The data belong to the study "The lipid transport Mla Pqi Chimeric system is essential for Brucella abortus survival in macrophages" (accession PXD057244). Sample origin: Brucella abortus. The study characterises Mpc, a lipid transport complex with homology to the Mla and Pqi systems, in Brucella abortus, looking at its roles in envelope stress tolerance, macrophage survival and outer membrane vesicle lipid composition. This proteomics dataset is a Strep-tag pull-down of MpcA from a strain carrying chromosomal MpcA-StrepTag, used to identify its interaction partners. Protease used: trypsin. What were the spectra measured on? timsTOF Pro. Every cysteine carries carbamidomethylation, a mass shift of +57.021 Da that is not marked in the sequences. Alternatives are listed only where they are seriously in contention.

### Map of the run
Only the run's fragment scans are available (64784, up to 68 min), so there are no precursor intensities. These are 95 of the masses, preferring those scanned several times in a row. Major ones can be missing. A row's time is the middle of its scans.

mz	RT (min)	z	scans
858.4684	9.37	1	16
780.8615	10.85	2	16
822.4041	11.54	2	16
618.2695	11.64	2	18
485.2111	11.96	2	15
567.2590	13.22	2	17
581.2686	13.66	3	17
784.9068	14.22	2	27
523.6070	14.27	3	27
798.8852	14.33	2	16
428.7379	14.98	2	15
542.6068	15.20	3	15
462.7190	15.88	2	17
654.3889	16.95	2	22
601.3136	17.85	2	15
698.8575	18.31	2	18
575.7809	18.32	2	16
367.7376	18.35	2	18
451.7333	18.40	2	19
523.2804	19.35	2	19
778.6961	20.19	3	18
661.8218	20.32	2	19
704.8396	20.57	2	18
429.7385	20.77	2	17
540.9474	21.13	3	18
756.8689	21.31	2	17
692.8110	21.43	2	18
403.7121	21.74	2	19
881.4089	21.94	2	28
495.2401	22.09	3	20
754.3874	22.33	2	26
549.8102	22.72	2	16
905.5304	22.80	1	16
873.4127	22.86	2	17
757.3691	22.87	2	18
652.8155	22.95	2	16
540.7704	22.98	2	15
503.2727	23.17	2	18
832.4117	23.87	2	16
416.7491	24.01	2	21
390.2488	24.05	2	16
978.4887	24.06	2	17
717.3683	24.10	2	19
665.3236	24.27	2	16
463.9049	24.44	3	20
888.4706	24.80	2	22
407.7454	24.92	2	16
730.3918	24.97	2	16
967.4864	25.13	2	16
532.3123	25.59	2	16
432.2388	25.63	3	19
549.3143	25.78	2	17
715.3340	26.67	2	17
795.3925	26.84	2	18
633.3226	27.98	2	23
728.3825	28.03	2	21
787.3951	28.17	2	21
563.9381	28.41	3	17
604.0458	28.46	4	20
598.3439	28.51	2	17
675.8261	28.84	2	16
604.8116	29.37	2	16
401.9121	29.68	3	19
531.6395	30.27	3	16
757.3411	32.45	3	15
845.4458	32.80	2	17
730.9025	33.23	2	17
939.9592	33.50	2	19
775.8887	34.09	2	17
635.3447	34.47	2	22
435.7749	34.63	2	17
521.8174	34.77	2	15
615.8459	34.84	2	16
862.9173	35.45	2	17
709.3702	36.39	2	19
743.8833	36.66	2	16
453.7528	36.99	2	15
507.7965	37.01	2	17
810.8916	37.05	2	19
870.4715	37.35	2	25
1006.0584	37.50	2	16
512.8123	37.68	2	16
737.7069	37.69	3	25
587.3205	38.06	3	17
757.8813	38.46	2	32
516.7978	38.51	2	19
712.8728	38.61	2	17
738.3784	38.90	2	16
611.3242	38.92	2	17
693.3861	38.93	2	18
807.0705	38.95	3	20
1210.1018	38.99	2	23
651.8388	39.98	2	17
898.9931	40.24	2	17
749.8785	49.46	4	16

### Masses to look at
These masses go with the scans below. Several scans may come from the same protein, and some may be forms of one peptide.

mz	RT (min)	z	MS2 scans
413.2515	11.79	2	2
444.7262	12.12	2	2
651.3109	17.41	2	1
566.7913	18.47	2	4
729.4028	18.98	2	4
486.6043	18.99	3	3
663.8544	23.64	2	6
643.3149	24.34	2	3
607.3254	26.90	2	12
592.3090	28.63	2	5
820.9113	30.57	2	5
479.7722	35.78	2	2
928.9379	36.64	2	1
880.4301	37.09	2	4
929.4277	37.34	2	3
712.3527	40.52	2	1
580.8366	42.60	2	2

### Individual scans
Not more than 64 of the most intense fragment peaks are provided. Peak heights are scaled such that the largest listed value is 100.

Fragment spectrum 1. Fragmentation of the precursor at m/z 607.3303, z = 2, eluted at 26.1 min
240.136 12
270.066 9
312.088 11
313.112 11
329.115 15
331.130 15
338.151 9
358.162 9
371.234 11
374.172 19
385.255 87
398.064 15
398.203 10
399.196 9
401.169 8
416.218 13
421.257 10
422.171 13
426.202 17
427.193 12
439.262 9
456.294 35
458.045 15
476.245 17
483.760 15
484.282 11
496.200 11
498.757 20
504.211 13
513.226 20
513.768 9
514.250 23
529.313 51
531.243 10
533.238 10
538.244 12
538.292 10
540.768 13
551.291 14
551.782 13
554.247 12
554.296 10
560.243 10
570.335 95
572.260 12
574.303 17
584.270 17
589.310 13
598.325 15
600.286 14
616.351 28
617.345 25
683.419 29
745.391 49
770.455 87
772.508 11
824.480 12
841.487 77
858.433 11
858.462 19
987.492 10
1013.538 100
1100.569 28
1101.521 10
What each peak is:
1013.538	y10
570.335	y5
385.255	y3
770.455	y7
841.487	y8
456.294	y4
683.419	y6
1100.569	y11
498.757	y10-17(2+)
513.226	b6-18
426.202	b5-18
598.325	parent-18(2+)
240.136	b3-18
531.243	b6
439.262	y4-17
Peptide call: LSGDASLNAPLR, probability 0.99
Likely interfering peptide: EVELESPVTGR, charge 2, m/z 608.31; its peaks: b3 358.162, y5 529.313, b5 600.286, y8 858.462

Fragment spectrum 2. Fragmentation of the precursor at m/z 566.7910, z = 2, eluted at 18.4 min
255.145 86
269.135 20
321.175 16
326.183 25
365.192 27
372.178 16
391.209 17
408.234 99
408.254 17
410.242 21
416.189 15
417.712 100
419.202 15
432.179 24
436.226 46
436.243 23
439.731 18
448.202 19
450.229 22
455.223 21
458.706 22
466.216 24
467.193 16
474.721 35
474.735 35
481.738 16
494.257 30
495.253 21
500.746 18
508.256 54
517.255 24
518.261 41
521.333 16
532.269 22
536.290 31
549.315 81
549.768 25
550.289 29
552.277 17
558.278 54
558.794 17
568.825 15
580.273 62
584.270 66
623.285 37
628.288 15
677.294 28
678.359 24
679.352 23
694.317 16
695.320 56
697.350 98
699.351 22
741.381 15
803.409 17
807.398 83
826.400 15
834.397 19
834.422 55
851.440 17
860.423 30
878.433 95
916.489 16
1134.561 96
What each peak is:
417.712	y7(2+)
408.234	a4
697.350	y6
878.433	b8
255.145	y2
807.398	b7
549.315	b5
584.270	y5
834.422	y7
508.256	b9(2+)
558.278	parent-17(2+)
436.226	b4
474.735	y8(2+)
860.423	b8-18
365.192	internal LNH
326.183	y3
466.216	y8-17(2+)
678.359	b6
679.352	y6-18
455.223	y4
439.731	b8(2+)
372.178	internal IEE
467.193	internal EEAH
419.202	b4-17
Peptide call: ALNHIEEAHV, probability 0.99

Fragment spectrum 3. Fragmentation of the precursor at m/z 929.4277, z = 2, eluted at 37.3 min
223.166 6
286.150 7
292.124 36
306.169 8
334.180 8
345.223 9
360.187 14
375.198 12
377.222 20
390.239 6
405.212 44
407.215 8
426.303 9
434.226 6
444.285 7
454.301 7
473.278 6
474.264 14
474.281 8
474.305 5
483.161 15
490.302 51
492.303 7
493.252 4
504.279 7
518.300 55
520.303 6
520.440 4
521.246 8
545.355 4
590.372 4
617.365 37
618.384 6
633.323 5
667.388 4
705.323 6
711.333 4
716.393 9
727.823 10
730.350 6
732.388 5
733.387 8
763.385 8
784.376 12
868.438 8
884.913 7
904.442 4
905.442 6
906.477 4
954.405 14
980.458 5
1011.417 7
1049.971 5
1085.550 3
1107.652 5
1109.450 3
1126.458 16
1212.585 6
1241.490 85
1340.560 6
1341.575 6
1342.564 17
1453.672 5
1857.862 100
What each peak is:
1241.490	y11
518.300	b5
490.302	a5
405.212	b4
617.365	b6
292.124	b3
1126.458	y10
474.264	y4
954.405	y8
375.198	y3
884.913	y16-18(2+)
286.150	y2-18
390.239	internal YLL
1340.560	y12
1453.672	y13
732.388	b7
904.442	b9
1109.450	y10-17
Peptide call: AGYLLVDN(+0.98)GSYDDVAER, probability 0.90

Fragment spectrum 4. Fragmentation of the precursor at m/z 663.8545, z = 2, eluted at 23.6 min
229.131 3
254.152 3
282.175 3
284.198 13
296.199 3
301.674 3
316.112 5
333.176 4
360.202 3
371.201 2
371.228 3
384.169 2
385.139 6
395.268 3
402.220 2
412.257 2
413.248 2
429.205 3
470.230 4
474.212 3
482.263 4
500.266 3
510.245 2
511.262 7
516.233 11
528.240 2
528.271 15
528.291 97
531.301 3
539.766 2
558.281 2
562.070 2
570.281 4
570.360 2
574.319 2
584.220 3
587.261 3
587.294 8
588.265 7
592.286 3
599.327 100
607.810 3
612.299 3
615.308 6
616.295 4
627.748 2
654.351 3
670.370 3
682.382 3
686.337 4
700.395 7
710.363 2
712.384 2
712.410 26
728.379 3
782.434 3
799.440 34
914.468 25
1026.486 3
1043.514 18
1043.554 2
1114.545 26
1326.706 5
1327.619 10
What each peak is:
599.327	y6
528.291	y5
799.440	y8
1114.545	y11
712.410	y7
914.468	y9
1043.514	y10
528.271	b5
284.198	b3
511.262	y5-17
615.308	b6
316.112	internal AED
1326.706	parent
1026.486	y10-17
360.202	y3
728.379	b7
229.131	y2-17
710.363	b7-18
Peptide call: LVAEDSLAPANAR, probability 0.99

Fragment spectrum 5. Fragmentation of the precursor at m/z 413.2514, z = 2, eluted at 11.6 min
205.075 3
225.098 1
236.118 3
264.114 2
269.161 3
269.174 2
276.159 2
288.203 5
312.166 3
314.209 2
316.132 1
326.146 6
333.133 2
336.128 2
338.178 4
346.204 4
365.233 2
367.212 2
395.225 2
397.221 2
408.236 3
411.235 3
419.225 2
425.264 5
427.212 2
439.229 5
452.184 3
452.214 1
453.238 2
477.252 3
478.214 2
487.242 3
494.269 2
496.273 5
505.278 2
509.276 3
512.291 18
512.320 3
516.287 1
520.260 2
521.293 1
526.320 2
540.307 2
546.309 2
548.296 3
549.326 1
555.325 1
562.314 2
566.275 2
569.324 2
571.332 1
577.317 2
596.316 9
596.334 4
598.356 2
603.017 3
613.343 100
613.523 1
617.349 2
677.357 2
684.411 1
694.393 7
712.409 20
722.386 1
What each peak is:
613.343	y5
712.409	y6
512.291	y4
596.316	y5-17
694.393	y6-18
326.146	internal TSH
288.203	y2
425.264	y3
439.229	internal TSHL
408.236	y3-17
314.209	b3
225.098	internal SH
Peptide call: LVTSHLR, probability 0.99

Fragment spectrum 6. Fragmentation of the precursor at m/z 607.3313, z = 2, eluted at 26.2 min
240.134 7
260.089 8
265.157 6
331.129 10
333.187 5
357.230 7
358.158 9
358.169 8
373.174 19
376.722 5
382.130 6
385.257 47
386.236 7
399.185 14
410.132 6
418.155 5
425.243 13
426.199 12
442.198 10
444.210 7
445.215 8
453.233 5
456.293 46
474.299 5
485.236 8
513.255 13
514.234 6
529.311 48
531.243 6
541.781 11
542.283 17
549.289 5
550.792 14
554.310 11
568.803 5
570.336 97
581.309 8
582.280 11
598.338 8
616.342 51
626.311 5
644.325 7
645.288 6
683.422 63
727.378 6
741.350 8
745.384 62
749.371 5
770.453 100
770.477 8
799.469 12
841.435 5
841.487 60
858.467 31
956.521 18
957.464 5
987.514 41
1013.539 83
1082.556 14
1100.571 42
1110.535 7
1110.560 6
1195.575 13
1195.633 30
The same precursor as scan 1 and at about the same time. The peaks in common include scan 1's y3, y4, y5, y6, y7, y8, y10 and y11.
What each peak is:
770.453	y7
570.336	y5
1013.539	y10
683.422	y6
841.487	y8
385.257	y3
456.293	y4
1100.571	y11
373.174	b4
956.521	y9
550.792	y11(2+)
1082.556	y11-18
426.199	b5-18
541.781	y11-18(2+)
260.089	internal SGD
444.210	b5
240.134	b3-18
644.325	b7
531.243	b6
626.311	b7-18
376.722	y7-18(2+)
Peptide call: LSGDASLNAPLR, probability 0.99
Likely interfering peptide: EVELESPVTGR, charge 2, m/z 608.31; its peaks: y3 333.187, b3 358.158, y5 529.311, y6 616.342, y7 745.384, y8 858.467, y9 987.514

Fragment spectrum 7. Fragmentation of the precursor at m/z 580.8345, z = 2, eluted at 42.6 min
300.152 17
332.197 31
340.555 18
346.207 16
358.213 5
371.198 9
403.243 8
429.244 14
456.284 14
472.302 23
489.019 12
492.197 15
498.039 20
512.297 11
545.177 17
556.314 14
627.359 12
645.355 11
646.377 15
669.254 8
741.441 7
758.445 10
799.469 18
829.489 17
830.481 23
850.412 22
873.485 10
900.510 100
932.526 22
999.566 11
What each peak is:
900.510	y10
332.197	b3
829.489	y9
300.152	internal ALD
346.207	y4
645.355	y7
758.445	y8
Peptide call: FLAALDLAAAGK, probability 0.90

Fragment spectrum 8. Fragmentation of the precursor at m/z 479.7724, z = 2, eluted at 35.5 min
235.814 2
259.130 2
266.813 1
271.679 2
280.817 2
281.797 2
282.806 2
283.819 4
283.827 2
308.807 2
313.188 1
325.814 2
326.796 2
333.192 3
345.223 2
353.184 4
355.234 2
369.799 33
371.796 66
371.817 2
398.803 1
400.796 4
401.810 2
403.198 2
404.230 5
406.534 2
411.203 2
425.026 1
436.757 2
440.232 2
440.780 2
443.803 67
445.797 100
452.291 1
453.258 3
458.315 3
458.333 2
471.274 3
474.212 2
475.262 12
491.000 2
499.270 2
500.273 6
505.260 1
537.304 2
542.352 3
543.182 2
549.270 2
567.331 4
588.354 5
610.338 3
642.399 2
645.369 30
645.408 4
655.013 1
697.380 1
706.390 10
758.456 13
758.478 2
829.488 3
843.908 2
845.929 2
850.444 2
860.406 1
What each peak is:
645.369	y6
758.456	y7
475.262	y4
404.230	y3
588.354	y5
353.184	b4-18
333.192	y2
829.488	y8
537.304	b6-18
Peptide call: EALGLAAWK, probability 0.99

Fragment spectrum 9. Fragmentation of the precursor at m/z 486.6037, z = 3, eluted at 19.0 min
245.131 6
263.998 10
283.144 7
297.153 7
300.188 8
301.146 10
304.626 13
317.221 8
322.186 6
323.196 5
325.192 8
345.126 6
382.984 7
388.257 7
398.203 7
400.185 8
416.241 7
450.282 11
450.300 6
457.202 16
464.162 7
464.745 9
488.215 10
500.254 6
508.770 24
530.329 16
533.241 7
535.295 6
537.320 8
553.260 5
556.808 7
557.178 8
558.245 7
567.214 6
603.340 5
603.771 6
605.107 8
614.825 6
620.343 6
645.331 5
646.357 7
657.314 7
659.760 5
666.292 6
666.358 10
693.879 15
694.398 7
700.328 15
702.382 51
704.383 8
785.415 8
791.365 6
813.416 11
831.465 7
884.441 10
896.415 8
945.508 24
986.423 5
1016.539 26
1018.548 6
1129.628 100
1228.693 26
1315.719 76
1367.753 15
What each peak is:
1129.628	y12
1315.719	y14
702.382	y8
1228.693	y13
1016.539	y11
508.770	y11(2+)
945.508	y10
530.329	y6
693.879	y15(2+)
464.745	b10(2+)
317.221	y3
300.188	y3-17
556.808	y12-17(2+)
388.257	y4
500.254	b11(2+)
Peptide call: AASVLADKGDAAAAVK, probability 0.99

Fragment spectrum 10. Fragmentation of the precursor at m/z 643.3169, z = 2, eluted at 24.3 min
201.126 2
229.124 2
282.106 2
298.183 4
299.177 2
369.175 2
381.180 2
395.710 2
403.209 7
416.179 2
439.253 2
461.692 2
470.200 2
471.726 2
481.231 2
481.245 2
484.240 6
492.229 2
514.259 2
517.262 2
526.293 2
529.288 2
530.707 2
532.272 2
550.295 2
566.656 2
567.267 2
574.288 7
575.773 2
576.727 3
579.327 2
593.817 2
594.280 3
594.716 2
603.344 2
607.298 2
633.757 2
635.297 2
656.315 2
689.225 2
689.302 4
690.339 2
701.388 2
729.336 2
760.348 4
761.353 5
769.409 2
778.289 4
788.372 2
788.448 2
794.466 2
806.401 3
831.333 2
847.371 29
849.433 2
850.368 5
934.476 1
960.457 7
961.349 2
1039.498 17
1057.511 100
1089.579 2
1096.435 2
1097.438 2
What each peak is:
1057.511	y10
847.371	y8
1039.498	y10-18
403.209	y3
960.457	y9
574.288	y5
484.240	internal PLSAD
760.348	y7
689.302	y6
201.126	a2
526.293	b5
439.253	b4
471.726	y9-18(2+)
517.262	y4
Peptide call: VEPLSADGNPMR, probability 0.99

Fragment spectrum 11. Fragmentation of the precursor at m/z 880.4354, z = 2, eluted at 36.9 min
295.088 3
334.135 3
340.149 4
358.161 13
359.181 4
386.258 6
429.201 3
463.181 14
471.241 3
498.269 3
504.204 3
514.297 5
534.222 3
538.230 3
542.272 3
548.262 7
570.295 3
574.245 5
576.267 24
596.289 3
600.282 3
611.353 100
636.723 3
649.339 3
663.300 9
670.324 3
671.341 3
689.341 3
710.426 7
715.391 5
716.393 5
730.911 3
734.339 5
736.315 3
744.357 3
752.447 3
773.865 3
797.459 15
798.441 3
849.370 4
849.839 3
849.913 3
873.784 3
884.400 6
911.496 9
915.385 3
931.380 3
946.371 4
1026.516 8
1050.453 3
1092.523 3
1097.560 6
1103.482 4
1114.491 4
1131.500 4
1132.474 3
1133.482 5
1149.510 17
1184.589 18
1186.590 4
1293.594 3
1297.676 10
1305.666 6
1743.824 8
What each peak is:
611.353	y5
576.267	b5
1184.589	y11
1149.510	b11
797.459	y7
463.181	b4
358.161	internal DEI
1297.676	y12
911.496	y8
663.300	b6
1026.516	y9
710.426	y6
1097.560	y10
734.339	b7
514.297	y4
849.370	b8
946.371	b9-17
340.149	internal DEI-18
1131.500	b11-18
334.135	b3
1132.474	b11-17
649.339	y12(2+)
1050.453	b10
Peptide call: AFDEISADNSVPEPLR, probability 0.99

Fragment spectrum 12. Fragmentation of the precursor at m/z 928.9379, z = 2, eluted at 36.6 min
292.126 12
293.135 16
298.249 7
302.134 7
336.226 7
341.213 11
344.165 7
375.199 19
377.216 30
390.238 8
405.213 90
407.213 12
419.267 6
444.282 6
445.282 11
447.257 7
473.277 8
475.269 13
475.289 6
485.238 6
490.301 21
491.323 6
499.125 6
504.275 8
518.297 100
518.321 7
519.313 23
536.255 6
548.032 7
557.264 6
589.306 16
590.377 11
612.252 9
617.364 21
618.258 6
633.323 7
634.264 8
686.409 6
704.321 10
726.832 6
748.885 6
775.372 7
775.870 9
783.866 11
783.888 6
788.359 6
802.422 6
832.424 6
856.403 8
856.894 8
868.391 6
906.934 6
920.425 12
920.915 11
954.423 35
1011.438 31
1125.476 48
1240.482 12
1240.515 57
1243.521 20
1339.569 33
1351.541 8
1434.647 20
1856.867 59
Against scan 3, the neutral mass is about 0.98 Da lighter. The peaks in common include scan 3's b3, b4, b5, b6, y3 and y8. Shifted by that mass: that scan's y10 to 1125.476, y11 to 1240.515, y12 to 1339.569.
What each peak is:
518.297	b5
405.213	b4
1856.867	parent
1240.515	y11
1125.476	y10
954.423	y8
1339.569	y12
1011.438	y9
377.216	a4
617.364	b6
490.301	a5
1434.647	y13-18
375.199	y3
292.126	b3
920.425	parent-17(2+)
704.321	y6
612.252	y11-17(2+)
390.238	internal YLL
856.403	y15-17(2+)
447.257	internal GYLL
726.832	y13(2+)
Peptide call: AGYLLVDNGSYDDVAER, probability 0.99

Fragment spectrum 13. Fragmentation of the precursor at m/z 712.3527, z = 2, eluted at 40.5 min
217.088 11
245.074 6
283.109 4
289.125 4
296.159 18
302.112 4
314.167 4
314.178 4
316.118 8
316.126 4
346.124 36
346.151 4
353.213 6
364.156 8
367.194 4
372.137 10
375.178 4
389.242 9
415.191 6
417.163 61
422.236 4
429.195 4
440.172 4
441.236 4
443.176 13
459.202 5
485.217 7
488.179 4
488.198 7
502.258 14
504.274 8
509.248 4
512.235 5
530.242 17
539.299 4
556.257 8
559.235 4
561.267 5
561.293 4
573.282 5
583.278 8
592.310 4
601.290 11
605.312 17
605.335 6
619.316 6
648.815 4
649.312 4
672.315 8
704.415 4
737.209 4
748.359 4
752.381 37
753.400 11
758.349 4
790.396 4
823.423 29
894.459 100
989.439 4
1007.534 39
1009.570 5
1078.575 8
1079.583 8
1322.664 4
What each peak is:
894.459	y8
417.163	b4
1007.534	y9
752.381	y6
346.124	b3
823.423	y7
530.242	b5
605.312	y5
601.290	b6
389.242	y3
504.274	y4
1079.583	y10 isotope
1078.575	y10
583.278	b6-18
672.315	b7
512.235	b5-18
1322.664	y12
429.195	internal DEAL
Peptide call: TDEALAAFTDLEK, probability 0.99

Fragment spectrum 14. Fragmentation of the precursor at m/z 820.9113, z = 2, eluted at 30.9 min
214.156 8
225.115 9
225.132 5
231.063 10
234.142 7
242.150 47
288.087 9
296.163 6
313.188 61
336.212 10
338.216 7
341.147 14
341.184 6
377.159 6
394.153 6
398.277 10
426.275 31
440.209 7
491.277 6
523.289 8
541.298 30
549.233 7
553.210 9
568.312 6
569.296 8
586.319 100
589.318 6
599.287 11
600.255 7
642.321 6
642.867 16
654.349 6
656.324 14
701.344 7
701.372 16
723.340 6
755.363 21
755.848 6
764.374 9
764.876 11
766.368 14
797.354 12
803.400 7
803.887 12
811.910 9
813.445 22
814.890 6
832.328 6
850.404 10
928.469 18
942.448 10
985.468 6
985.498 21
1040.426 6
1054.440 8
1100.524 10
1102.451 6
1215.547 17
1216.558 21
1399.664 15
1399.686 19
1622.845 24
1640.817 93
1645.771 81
What each peak is:
586.319	y5
1640.817	parent
313.188	b3
242.150	b2
426.275	b4
541.298	b5
813.445	y7
985.498	y9
755.363	y14-18(2+)
1216.558	y11 isotope
928.469	y8
1215.547	y11
1399.664	y13
341.147	internal PDQ
656.324	b6
764.876	y14(2+) isotope
231.063	internal DD
398.277	a4
1100.524	y10
764.374	y14(2+)
811.910	parent-18(2+)
523.289	b5-18
569.296	y5-17
214.156	a2
755.848	y14-17(2+)
296.163	b3-17
568.312	y5-18
Peptide call: IQALDDGDLNPDQVK, probability 0.99

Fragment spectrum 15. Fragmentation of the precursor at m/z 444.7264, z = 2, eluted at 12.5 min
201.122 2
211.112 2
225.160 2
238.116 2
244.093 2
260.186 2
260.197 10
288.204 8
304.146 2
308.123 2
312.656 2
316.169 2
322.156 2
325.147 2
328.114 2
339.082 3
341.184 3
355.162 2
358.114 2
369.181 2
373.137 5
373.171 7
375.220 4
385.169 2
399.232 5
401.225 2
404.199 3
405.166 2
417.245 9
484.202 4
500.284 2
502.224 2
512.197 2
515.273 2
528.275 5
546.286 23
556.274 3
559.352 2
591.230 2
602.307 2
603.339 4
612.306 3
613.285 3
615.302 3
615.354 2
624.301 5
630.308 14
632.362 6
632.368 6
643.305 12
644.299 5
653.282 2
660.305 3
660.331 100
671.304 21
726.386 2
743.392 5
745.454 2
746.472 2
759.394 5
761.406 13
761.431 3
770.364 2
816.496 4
What each peak is:
660.331	y5
546.286	y4
643.305	y5-17
417.245	y3
288.204	y2
528.275	y4-18
759.394	y6
373.137	internal NEE
399.232	y3-18
322.156	y5-17(2+)
244.093	internal NE
201.122	a2
325.147	b3-18
Peptide call: EVNEELR, probability 0.95
Likely interfering peptide: KESGIDLK, charge 2, m/z 445.25; its peaks: y2 260.197, b6 630.308, y6 632.362, b7 743.392, y7 761.406

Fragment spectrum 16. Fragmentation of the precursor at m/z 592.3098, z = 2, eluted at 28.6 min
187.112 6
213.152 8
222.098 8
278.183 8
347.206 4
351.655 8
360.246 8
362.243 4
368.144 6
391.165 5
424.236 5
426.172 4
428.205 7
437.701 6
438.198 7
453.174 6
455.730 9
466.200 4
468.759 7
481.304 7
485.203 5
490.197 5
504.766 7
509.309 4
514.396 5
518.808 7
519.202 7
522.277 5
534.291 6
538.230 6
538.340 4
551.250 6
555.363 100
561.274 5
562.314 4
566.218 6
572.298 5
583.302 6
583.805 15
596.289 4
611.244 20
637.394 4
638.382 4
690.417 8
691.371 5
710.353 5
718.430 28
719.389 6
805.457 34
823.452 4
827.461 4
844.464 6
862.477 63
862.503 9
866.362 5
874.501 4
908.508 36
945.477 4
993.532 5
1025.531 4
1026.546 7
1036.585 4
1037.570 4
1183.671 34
What each peak is:
555.363	y5
862.477	y8
805.457	y7
718.430	y6
611.244	b6-18
583.805	parent-17(2+)
278.183	y5(2+)
504.766	y9-17(2+)
438.198	a5
844.464	y8-18
583.302	parent-18(2+)
538.340	y5-17
466.200	b5
1025.531	y9
Peptide call: TGYGSYPVLAR, probability 0.99
Likely interfering peptide: FKAEAYILTK, charge 2, m/z 592.34; its peaks: b3 347.206, y5 637.394, b6 710.353, y8 908.508, b9 1037.570

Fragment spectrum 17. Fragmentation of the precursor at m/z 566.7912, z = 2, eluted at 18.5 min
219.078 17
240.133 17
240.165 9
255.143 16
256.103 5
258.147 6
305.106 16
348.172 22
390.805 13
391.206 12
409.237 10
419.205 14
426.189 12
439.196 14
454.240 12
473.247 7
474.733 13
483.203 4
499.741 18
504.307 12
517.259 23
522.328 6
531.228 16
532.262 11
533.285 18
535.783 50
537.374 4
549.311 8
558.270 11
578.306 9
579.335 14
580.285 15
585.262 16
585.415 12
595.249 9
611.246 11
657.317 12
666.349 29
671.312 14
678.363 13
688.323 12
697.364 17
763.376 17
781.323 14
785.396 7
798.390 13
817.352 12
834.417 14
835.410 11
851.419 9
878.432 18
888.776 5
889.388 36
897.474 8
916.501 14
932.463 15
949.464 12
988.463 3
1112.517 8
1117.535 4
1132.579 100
Same precursor as scan 2 and at about the same time. Shared peaks include that scan's b5, b6, b8, y2, y6, y7 and y8(2+).
What each peak is:
1132.579	parent
878.432	b8
499.741	b9-17(2+)
697.364	y6
255.143	y2
834.417	y7
419.205	b4-17
474.733	y8(2+)
678.363	b6
558.270	parent-17(2+)
549.311	b5
Peptide call: ALNHIEEAHV, probability 0.99

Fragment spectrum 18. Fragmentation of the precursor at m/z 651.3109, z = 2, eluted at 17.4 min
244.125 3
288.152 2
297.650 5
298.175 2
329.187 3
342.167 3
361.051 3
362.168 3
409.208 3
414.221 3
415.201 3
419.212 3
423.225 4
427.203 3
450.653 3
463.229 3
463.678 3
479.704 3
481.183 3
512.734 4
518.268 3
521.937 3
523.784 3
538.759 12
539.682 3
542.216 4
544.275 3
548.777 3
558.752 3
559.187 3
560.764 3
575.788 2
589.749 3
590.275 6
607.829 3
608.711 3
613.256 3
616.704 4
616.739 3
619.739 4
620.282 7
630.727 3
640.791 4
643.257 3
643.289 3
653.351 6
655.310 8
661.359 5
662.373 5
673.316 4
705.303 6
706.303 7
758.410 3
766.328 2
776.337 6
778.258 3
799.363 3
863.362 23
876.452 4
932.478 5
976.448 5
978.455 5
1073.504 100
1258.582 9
Against scan 10, the neutral mass is about 15.99 Da heavier. Moved by the same mass: scan 10's y5 to 590.275, y6 to 705.303, y7 to 776.337, y8 to 863.362, y9 to 976.448.
What each peak is:
1073.504	y10
863.362	y8
776.337	y7
590.275	y5
705.303	y6
976.448	y9
419.212	y3
298.175	a3
Peptide call: VEPLSADGNPM(+15.99)R, probability 0.99

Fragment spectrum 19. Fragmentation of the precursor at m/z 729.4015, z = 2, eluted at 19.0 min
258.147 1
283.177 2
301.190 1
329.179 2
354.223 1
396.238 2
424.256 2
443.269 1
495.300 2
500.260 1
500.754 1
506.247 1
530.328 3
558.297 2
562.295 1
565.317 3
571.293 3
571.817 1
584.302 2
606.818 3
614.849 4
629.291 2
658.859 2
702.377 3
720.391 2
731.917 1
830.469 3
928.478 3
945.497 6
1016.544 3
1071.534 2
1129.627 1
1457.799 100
The same neutral mass as scan 9, at another charge and at about the same time. Shared peaks include scan 9's b11(2+), y6, y8, y10, y11 and y12.
What each peak is:
1457.799	parent
945.497	y10
614.849	y13(2+)
565.317	y12(2+)
606.818	b14(2+)
830.469	y9
928.478	b10
530.328	y6
571.293	b13(2+)
1016.544	y11
702.377	y8
329.179	b4
720.391	parent-18(2+)
424.256	b5-18
495.300	b6-18
500.260	b11(2+)
1129.627	y12
258.147	internal ASV
562.295	b13-18(2+)
Peptide call: AASVLADKGDAAAAVK, probability 0.99

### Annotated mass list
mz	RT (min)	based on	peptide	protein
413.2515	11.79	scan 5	LVTSHLR	rpoH
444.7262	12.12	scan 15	EVNEELR	Ancillary SecYEG translocon subunit (Q57EY7)
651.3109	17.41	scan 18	VEPLSADGNPM(+15.99)R	Ancillary SecYEG translocon subunit (Q57EY7)
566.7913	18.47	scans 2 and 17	ALNHIEEAHV	rpoH
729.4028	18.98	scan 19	AASVLADKGDAAAAVK	Ancillary SecYEG translocon subunit (Q57EY7)
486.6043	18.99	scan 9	AASVLADKGDAAAAVK	Ancillary SecYEG translocon subunit (Q57EY7)
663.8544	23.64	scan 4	LVAEDSLAPANAR	Ancillary SecYEG translocon subunit (Q57EY7)
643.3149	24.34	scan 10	VEPLSADGNPMR	Ancillary SecYEG translocon subunit (Q57EY7)
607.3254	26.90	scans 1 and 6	LSGDASLNAPLR	rpoH
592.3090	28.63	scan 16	TGYGSYPVLAR	Ancillary SecYEG translocon subunit (Q57EY7)
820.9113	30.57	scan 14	IQALDDGDLNPDQVK	rpoH
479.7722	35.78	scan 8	EALGLAAWK	Ancillary SecYEG translocon subunit (Q57EY7)
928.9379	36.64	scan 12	AGYLLVDNGSYDDVAER	Ancillary SecYEG translocon subunit (Q57EY7)
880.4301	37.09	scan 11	AFDEISADNSVPEPLR	Ancillary SecYEG translocon subunit (Q57EY7)
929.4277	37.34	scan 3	AGYLLVDN(+0.98)GSYDDVAER	Ancillary SecYEG translocon subunit (Q57EY7)
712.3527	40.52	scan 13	TDEALAAFTDLEK	Ancillary SecYEG translocon subunit (Q57EY7)
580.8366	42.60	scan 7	FLAALDLAAAGK	Ancillary SecYEG translocon subunit (Q57EY7)

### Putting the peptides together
- Scans 1, 2, 5, 6, 14 and 17: 4 peptides of RNA polymerase sigma factor RpoH (rpoH, Q57BM6). These scans cover residues 53-59, 146-160, 180-191 and 294-303 of its 303 residues.
- Scans 3, 4, 7, 8, 9, 10, 11, 12, 13, 15, 16, 18 and 19: 10 peptides of Ancillary SecYEG translocon subunit (BruAb1_0400, Q57EY7). These scans cover residues 9-15, 62-97, 100-131, 138-166, 171-179 and 192-204 of its 223 residues.